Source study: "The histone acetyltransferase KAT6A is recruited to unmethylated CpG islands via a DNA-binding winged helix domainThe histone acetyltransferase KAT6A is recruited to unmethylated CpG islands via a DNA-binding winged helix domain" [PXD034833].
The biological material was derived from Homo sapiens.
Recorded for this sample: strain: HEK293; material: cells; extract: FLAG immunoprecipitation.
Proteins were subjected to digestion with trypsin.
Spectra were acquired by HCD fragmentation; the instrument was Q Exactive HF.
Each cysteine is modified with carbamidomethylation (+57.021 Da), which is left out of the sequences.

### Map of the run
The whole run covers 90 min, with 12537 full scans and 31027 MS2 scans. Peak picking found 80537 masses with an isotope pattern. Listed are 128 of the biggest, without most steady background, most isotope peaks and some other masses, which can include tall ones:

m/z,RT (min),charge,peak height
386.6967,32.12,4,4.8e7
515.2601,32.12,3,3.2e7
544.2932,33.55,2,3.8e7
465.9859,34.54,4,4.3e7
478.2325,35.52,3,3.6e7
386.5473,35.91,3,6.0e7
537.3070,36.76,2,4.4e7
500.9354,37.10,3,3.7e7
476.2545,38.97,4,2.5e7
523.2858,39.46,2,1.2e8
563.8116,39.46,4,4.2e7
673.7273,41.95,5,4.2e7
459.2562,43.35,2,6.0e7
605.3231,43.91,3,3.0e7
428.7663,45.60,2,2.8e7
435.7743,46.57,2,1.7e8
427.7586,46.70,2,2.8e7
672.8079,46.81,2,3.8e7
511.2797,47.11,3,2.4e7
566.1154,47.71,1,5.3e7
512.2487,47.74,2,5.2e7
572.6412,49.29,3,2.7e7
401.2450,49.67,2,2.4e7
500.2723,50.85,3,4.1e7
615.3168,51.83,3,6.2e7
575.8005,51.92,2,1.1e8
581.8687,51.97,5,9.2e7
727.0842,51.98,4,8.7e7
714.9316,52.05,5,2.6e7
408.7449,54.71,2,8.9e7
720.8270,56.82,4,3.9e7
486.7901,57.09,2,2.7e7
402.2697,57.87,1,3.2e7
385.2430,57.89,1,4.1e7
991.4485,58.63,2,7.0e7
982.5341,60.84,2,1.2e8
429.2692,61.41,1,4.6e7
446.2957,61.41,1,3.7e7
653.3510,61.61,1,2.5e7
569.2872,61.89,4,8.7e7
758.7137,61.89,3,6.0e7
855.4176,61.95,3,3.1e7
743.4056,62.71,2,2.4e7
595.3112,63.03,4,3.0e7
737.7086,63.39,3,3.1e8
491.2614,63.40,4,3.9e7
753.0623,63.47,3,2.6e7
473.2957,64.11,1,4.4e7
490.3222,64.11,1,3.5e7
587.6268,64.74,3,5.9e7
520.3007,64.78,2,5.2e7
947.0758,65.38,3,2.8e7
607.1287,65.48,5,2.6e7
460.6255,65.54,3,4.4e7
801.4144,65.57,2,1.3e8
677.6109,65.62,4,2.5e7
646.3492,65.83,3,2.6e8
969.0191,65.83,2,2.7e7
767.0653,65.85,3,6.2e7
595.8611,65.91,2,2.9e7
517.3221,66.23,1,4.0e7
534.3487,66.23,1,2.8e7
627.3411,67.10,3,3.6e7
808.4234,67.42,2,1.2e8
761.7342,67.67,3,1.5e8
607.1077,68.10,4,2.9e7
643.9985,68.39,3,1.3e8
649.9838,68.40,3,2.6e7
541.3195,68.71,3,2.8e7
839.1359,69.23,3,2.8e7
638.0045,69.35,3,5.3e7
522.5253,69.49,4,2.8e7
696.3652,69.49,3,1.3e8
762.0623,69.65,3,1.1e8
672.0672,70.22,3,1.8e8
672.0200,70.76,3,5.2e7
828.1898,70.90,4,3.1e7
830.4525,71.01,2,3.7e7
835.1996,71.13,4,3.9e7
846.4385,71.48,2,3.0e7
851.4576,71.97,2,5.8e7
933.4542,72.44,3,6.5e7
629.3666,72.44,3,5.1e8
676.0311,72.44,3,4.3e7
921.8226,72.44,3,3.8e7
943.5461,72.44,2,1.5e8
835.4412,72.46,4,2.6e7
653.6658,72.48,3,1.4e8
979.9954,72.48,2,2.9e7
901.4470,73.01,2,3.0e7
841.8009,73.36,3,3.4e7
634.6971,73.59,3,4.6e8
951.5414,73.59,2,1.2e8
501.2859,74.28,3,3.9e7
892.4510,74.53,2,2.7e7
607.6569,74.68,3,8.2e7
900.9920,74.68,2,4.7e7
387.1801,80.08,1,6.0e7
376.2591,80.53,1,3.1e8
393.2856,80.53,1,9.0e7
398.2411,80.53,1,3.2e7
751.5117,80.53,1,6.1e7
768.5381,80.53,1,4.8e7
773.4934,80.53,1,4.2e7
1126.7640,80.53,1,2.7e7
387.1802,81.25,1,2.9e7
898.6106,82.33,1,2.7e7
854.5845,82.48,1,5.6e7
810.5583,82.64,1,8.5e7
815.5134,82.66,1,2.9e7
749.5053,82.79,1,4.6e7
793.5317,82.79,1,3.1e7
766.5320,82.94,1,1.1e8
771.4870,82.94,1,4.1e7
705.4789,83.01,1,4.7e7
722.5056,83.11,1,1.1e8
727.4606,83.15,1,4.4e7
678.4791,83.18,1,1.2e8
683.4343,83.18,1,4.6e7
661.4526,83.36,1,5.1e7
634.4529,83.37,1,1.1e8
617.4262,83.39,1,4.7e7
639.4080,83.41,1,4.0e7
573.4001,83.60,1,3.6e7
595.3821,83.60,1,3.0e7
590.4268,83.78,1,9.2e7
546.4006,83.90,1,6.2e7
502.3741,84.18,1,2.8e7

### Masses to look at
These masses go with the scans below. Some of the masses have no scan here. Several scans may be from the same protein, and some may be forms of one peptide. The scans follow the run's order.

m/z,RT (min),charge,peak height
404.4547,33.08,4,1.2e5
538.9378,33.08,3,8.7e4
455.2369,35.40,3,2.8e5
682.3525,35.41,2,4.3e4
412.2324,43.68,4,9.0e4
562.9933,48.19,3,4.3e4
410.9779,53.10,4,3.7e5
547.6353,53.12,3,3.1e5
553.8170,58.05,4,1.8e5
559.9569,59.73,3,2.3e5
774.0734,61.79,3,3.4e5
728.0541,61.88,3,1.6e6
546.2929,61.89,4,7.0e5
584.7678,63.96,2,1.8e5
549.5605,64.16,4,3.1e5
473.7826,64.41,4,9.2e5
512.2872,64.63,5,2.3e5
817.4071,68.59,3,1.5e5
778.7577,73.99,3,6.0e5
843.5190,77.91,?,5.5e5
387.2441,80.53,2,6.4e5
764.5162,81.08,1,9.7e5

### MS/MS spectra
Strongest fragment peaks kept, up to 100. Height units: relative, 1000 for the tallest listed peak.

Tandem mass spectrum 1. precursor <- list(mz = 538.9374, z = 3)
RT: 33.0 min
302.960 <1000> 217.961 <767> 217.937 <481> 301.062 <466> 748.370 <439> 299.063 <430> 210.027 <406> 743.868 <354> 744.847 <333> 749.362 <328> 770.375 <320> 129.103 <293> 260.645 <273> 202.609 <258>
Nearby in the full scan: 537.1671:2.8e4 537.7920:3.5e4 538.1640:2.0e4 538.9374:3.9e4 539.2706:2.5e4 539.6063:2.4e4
Fragment annotation: 748.370 is y6, 743.868 is y13^2, 770.375 is b7
Interpretation: KGDRSPEPGQTWTR [0.60]

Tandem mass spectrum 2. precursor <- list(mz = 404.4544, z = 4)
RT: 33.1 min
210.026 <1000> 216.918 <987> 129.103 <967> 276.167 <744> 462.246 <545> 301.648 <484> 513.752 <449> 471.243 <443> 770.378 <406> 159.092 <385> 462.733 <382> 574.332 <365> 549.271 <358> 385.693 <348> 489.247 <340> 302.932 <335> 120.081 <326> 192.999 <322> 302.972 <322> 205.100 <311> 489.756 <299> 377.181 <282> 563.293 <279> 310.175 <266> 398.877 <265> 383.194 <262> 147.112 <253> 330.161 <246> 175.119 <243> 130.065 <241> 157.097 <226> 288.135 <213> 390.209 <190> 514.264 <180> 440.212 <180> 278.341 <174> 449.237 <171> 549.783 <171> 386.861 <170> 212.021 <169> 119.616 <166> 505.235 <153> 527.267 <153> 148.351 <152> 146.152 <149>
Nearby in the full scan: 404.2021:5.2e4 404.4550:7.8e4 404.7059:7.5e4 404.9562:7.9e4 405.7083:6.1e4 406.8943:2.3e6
Fragment annotation: 276.167 is y2, 462.246 is y3, 770.378 is b7, 159.092 is immonium W, 462.733 is b9^2, 385.693 is b7^2, 377.181 is b7-NH3^2, 563.293 is y4, 175.119 is y1
Interpretation: KGDRSPEPGQTWTR [0.90]

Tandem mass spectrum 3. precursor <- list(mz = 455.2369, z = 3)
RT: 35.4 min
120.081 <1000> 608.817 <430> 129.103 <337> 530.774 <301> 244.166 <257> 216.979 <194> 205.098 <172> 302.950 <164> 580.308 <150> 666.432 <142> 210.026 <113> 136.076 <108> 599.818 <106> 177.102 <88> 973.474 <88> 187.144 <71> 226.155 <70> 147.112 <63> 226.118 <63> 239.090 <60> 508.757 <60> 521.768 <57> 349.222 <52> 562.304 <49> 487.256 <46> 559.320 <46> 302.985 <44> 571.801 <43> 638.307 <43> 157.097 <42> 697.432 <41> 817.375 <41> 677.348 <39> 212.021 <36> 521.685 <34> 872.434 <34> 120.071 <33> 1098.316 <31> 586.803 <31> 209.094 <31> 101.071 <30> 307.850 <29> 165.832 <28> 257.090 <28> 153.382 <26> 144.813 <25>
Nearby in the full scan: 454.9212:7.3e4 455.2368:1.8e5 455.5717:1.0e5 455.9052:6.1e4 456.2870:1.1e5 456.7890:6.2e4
Fragment annotation: 120.081 is immonium F, 608.817 is y12^2, 129.103 is y1-H2O, 530.774 is y10^2, 244.166 is y2, 205.098 is b2, 580.308 is y11^2, 599.818 is y12-H2O^2, 177.102 is a2, 226.155 is y2-H2O, 147.112 is y1, 521.768 is y10-H2O^2, 487.256 is y9^2, 157.097 is internal GV, 101.071 is immonium Q
Interpretation: FGVSTGREGQTPK [0.99]

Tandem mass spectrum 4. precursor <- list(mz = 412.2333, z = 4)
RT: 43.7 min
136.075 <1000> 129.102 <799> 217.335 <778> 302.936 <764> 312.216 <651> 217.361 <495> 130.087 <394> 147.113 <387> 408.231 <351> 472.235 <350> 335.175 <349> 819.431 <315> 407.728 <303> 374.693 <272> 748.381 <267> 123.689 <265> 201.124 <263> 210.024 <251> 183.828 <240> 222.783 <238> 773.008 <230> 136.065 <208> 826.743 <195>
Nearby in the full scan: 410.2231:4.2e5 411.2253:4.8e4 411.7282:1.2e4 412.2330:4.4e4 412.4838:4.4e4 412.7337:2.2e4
Fragment annotation: 136.075 is immonium Y, 129.102 is y1-H2O, 130.087 is y1-NH3, 147.113 is y1, 472.235 is y4, 335.175 is y3, 407.728 is precursor-H2O^4, 374.693 is y6^2, 748.381 is y6
Interpretation: EKKLGLGTAYIHGMK [0.90]

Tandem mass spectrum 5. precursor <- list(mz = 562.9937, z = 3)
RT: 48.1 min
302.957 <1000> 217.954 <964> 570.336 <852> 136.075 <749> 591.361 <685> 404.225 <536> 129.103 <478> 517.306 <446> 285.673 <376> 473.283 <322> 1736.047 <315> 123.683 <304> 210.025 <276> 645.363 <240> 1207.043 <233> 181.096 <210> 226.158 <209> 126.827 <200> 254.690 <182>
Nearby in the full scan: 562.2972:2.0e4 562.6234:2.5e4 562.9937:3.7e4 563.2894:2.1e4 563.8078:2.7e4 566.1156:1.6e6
Fragment annotation: 570.336 is y5, 591.361 is b5, 285.673 is y5^2, 473.283 is y4
Interpretation: [Gln->pyro-Glu]-QRPLLPKETAPAVQR [0.60]

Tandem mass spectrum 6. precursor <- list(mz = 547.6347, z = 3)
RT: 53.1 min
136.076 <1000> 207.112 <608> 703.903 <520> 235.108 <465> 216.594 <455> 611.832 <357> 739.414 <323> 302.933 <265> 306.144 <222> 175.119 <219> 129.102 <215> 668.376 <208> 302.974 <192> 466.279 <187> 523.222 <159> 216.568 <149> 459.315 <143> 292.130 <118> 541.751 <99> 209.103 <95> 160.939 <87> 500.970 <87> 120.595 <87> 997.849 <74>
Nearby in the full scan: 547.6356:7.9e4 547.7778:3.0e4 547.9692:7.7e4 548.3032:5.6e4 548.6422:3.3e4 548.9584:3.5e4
Fragment annotation: 136.076 is immonium Y, 207.112 is a2, 703.903 is y11^2, 235.108 is b2, 611.832 is y9^2, 739.414 is y12^2, 306.144 is b3, 175.119 is y1, 668.376 is y10^2, 466.279 is y7^2, 459.315 is y3, 292.130 is internal YQ
Interpretation: YAALYQPLFDKRR [0.99]

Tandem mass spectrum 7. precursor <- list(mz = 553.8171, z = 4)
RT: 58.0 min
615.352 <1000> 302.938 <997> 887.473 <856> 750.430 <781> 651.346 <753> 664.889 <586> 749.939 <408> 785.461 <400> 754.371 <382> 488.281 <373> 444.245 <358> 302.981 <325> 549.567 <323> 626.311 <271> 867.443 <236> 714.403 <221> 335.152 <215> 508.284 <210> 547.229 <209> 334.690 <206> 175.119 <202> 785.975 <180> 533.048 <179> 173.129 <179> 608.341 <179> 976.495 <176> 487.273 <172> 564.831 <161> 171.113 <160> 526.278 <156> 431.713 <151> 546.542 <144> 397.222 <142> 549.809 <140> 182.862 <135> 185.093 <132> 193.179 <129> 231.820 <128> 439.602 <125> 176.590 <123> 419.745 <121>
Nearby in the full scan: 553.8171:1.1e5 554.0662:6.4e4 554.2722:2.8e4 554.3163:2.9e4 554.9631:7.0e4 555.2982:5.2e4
Fragment annotation: 615.352 is y10^2, 887.473 is y7, 651.346 is y5, 664.889 is y11^2, 749.939 is y13^2, 785.461 is y14^2, 754.371 is b8-NH3, 488.281 is y4, 444.245 is y7^2, 549.567 is precursor-NH3^4, 626.311 is b6-NH3, 508.284 is y8^2, 175.119 is y1, 564.831 is y9^2, 171.113 is internal VA, 397.222 is b4-H2O
Interpretation: QTGKEVAGLVTLKHVYEIAR [0.99]

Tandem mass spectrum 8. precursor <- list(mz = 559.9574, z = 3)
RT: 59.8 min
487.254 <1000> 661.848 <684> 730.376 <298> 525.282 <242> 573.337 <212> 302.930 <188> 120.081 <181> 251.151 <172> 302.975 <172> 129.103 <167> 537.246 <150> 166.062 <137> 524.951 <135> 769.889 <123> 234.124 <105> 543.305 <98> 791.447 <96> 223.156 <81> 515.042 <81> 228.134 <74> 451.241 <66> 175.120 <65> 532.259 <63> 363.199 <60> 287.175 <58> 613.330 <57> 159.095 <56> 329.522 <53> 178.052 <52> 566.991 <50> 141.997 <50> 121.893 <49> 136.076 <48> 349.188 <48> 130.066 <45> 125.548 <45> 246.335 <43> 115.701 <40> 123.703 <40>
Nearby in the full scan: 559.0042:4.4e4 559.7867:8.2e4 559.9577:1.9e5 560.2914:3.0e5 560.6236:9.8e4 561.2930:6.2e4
Fragment annotation: none
Interpretation: unidentified

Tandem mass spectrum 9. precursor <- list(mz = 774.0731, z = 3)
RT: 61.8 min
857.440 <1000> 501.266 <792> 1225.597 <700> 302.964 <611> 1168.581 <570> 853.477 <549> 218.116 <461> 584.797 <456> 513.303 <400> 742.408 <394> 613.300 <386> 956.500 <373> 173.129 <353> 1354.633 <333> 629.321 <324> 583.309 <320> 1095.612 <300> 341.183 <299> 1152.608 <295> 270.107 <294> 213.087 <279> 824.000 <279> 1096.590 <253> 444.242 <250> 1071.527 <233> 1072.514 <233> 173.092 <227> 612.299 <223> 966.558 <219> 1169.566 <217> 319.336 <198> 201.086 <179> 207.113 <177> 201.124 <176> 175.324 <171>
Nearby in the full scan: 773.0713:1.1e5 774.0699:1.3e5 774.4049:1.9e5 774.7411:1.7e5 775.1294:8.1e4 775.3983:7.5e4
Fragment annotation: 857.440 is y8, 501.266 is y5, 1225.597 is y12, 1168.581 is y11, 853.477 is b9, 584.797 is y11^2, 513.303 is b5, 742.408 is y7, 613.300 is y12^2, 956.500 is y9, 1354.633 is y13, 629.321 is y6, 583.309 is internal PSVGLE, 1095.612 is b11, 341.183 is internal PSVG, 1152.608 is b12, 270.107 is internal GPD, 213.087 is internal PD, 444.242 is y4, 1071.527 is y10, 173.092 is internal EA-CO, 612.299 is y6-NH3, 966.558 is b10, 201.086 is internal EA, 201.124 is y2-NH3
Interpretation: IKGDVPSVGLEGPDVDLQGPEAK [0.99]

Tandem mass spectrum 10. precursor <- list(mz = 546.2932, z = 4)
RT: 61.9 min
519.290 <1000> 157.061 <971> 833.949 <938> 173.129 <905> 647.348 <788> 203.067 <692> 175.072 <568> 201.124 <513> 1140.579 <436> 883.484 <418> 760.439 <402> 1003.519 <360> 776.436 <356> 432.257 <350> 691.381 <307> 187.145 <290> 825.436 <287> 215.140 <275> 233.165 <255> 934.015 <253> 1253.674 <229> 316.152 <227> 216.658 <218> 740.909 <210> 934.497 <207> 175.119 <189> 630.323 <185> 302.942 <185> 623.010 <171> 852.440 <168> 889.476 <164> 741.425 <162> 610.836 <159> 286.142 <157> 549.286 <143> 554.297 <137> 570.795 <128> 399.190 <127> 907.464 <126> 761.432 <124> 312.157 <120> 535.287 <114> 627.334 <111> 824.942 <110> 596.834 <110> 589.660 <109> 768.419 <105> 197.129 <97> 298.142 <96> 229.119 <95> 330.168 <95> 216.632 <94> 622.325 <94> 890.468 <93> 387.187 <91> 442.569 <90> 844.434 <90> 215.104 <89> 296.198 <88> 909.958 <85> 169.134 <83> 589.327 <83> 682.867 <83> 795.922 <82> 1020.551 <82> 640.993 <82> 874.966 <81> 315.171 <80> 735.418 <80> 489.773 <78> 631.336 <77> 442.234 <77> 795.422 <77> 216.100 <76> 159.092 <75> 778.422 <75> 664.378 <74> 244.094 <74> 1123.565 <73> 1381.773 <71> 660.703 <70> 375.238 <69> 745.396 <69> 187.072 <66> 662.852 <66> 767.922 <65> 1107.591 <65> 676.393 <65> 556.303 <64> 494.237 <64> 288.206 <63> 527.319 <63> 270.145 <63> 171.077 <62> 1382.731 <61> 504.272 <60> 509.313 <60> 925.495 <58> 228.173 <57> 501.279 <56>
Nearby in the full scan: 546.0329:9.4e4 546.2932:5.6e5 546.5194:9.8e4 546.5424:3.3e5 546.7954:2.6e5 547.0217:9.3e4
Fragment annotation: 519.290 is y5, 833.949 is y15^2, 173.129 is internal TV-CO, 647.348 is y6, 203.067 is b2, 175.072 is a2, 201.124 is internal TV, 1140.579 is y10, 883.484 is y16^2, 760.439 is y7, 1003.519 is y9, 776.436 is y14^2, 432.257 is y4, 691.381 is y12^2, 187.145 is internal LT-CO, 825.436 is y15-NH3^2, 215.140 is internal LT, 934.015 is y17^2, 1253.674 is y11, 316.152 is b3, 740.909 is y13^2, 175.119 is y1, 630.323 is y6-NH3, 623.010 is y17^3, 889.476 is y8, 286.142 is internal VDA, 570.795 is y10^2, 399.190 is b4-H2O, 312.157 is internal DLT-H2O, 627.334 is y11^2, 824.942 is y15-H2O^2, 589.660 is y16^3 iso1, 768.419 is b14^2, 197.129 is internal LT-H2O, 298.142 is b3-H2O, 229.119 is internal DL, 330.168 is internal DLT, 216.632 is y4^2, 387.187 is internal TVDA, 215.104 is internal VD, 589.327 is y16^3, 682.867 is y12-NH3^2, 874.966 is y16-NH3^2, 315.171 is y6-H2O^2, 216.100 is internal QS, 244.094 is internal NE, 1123.565 is y10-NH3, 1381.773 is y12, 660.703 is y18^3, 375.238 is y3, 187.072 is internal DA, 767.922 is y14-NH3^2, 556.303 is y15^3, 494.237 is internal LHNE, 288.206 is y2, 925.495 is y17-NH3^2, 228.173 is internal VK, 501.279 is y5-H2O
Interpretation: SDLTVDAVKLHNELQSGSLR [0.99]

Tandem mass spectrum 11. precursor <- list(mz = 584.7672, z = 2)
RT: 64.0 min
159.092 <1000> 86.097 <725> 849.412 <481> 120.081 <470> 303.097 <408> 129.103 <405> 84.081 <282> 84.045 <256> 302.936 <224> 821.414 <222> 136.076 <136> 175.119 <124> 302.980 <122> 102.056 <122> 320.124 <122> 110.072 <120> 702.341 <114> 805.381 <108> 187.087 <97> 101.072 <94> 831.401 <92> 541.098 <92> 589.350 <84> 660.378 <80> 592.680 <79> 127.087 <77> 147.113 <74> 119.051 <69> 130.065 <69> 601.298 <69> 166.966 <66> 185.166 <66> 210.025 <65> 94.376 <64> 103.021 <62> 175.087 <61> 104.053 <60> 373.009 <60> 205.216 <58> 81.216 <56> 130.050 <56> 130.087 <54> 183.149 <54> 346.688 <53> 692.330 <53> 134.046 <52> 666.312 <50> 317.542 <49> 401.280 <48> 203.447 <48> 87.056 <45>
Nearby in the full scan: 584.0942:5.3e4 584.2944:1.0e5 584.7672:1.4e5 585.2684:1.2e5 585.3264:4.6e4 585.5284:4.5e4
Fragment annotation: 159.092 is immonium W, 86.097 is immonium L/I, 849.412 is b7, 120.081 is immonium F, 84.045 is immonium E-H2O, 821.414 is a7, 102.056 is a1, 320.124 is y2, 702.341 is b6, 831.401 is b7-H2O, 601.298 is b5, 134.046 is y1
Interpretation: ESRLDTFWD [0.98]

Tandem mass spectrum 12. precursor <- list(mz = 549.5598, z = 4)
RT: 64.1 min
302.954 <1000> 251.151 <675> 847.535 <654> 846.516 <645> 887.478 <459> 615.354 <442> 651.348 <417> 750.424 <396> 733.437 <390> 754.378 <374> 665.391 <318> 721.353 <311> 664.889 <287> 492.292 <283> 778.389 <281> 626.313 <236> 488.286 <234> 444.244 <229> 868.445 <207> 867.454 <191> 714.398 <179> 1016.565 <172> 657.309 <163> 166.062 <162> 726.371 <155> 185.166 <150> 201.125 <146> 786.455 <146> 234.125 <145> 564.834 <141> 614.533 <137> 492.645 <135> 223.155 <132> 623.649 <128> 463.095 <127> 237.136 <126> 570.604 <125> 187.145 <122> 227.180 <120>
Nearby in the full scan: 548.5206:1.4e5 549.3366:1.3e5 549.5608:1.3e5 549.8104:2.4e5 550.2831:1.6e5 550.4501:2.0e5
Against scan 7, the neutral mass is about 17.03 Da lighter. Recurring here: scan 7's y4, y5, y7, y7^2, y9^2, y10^2 and y11^2.
Fragment annotation: 887.478 is y7, 615.354 is y10^2, 651.348 is y5, 750.424 is y6, 754.378 is b8, 665.391 is y11^2 iso1, 664.889 is y11^2, 626.313 is b6, 488.286 is y4, 444.244 is y7^2, 867.454 is b9, 714.398 is b14-H2O^2, 564.834 is y9^2
Interpretation: [Gln->pyro-Glu]-QTGKEVAGLVTLKHVYEIAR [0.90]

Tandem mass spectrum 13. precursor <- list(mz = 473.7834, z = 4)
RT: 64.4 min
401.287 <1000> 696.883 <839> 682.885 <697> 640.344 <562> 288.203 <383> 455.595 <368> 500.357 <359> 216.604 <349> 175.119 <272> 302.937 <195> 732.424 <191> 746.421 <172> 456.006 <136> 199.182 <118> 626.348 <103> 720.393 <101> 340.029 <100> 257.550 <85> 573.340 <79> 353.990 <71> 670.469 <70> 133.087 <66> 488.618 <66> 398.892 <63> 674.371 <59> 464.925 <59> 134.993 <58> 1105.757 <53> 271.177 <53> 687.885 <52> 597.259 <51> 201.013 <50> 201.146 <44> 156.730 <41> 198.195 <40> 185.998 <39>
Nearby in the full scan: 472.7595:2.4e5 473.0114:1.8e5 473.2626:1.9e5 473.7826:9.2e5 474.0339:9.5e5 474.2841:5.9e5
Fragment annotation: 401.287 is y3, 696.883 is b12^2, 640.344 is b11^2, 288.203 is y2, 500.357 is y4, 175.119 is y1, 746.421 is b13^2, 573.340 is b15^3, 670.469 is y6, 464.925 is b12^3, 271.177 is y2-NH3, 687.885 is b12-H2O^2, 597.259 is b5, 201.146 is y3^2
Interpretation: [Gln->pyro-Glu]-QAEREEKRVLGLVLLR [0.90]

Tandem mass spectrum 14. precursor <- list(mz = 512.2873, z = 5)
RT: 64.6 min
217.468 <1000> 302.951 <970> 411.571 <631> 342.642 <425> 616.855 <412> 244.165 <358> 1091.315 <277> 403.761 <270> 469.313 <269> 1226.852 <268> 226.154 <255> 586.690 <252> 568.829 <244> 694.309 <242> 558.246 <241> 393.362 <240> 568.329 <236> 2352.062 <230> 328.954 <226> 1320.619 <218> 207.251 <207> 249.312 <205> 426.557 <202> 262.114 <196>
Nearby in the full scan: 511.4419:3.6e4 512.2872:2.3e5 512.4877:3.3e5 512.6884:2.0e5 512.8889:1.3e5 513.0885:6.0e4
Fragment annotation: 411.571 is y11^3, 616.855 is y11^2, 244.165 is y2, 403.761 is y7^2, 226.154 is y2-H2O, 568.829 is y10^2 iso1, 568.329 is y10^2
Interpretation: MPSLEISAPKVTAPDVDLHLKAPK [0.60]

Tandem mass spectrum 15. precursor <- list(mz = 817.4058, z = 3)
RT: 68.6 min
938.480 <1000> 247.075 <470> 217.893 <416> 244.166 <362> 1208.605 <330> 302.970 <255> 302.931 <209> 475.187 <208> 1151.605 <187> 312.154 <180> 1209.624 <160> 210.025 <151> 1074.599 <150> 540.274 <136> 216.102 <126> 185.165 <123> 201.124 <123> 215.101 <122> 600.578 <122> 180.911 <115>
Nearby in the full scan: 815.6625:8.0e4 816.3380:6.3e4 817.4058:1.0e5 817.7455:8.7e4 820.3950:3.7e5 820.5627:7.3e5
Fragment annotation: 938.480 is y16^2, 247.075 is b2, 244.166 is y2, 475.187 is b4, 1151.605 is y9, 312.154 is internal DVP, 215.101 is internal DV
Interpretation: MDIDVPDVEVQGPDWHLKMPK selected as M+1 [0.90]

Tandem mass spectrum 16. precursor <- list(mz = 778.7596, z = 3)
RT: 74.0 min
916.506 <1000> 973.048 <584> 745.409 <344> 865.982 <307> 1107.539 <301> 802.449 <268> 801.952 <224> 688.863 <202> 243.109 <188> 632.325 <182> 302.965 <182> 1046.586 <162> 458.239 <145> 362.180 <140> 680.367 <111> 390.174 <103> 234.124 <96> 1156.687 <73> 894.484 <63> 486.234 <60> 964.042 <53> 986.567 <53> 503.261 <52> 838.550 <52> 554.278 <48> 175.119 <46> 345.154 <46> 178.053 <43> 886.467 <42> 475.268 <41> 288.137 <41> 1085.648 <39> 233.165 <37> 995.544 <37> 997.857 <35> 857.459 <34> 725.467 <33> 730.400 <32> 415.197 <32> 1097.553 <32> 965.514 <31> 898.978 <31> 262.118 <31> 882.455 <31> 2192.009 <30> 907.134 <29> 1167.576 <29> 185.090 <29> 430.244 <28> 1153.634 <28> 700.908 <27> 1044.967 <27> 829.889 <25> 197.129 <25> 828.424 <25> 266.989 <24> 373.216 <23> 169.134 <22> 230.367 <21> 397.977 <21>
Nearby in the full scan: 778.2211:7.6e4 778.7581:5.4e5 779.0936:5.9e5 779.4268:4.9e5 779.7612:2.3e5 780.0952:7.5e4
Fragment annotation: 916.506 is y17^2, 973.048 is y18^2, 745.409 is y14^2, 865.982 is y16^2, 1107.539 is y11, 802.449 is y15^2 iso1, 801.952 is y15^2, 688.863 is y13^2, 243.109 is b3, 632.325 is y12^2, 1046.586 is y19^2, 362.180 is a4, 680.367 is y6, 390.174 is b4, 234.124 is internal NF-CO, 486.234 is b5-NH3, 964.042 is y18-H2O^2, 503.261 is b5, 554.278 is y11^2, 175.119 is y1, 475.268 is a5, 857.459 is y16-NH3^2, 262.118 is internal NF, 828.424 is b8-NH3
Interpretation: GANFLTQILLRPGASDLTGSFR [0.99]

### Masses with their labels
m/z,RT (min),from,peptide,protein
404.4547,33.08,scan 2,KGDRSPEPGQTWTR,AHNAK
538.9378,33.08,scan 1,KGDRSPEPGQTWTR (uncertain),"AHNAK, if the peptide is right"
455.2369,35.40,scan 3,FGVSTGREGQTPK,AHNAK
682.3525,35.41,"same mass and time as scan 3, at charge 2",FGVSTGREGQTPK,AHNAK
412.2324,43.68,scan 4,EKKLGLGTAYIHGMK,DPM1
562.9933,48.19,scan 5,[Gln->pyro-Glu]-QRPLLPKETAPAVQR (uncertain),"ZMYND8, if the peptide is right"
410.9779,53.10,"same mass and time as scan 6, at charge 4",YAALYQPLFDKRR,NAP1L4
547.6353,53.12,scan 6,YAALYQPLFDKRR,NAP1L4
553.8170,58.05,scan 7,QTGKEVAGLVTLKHVYEIAR,MRPL11
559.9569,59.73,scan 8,unknown,-
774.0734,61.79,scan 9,IKGDVPSVGLEGPDVDLQGPEAK,AHNAK
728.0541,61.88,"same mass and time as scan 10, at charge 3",SDLTVDAVKLHNELQSGSLR,RRP12
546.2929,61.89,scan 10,SDLTVDAVKLHNELQSGSLR,RRP12
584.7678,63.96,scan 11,ESRLDTFWD,ZMYND8
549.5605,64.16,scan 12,[Gln->pyro-Glu]-QTGKEVAGLVTLKHVYEIAR,MRPL11
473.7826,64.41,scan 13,[Gln->pyro-Glu]-QAEREEKRVLGLVLLR,SNRPB
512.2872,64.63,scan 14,MPSLEISAPKVTAPDVDLHLKAPK (uncertain),"AHNAK, if the peptide is right"
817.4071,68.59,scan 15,MDIDVPDVEVQGPDWHLKMPK selected as M+1,AHNAK
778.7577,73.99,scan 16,GANFLTQILLRPGASDLTGSFR,DPM1
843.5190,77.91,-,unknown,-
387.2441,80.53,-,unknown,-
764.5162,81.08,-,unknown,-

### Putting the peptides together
- Scans 2, 3, 9 and 15: 4 peptides of Neuroblast differentiation-associated protein AHNAK (AHNAK, Q09666). These scans cover residues 89-102, 314-326, 859-879 and 5208-5230 of its 5890 residues. Scans 1 and 14 may belong here too.
- Scans 4 and 16: 2 peptides of Dolichol-phosphate mannosyltransferase subunit 1 (DPM1, O60762). These scans cover residues 93-107 and 167-188 of its 260 residues.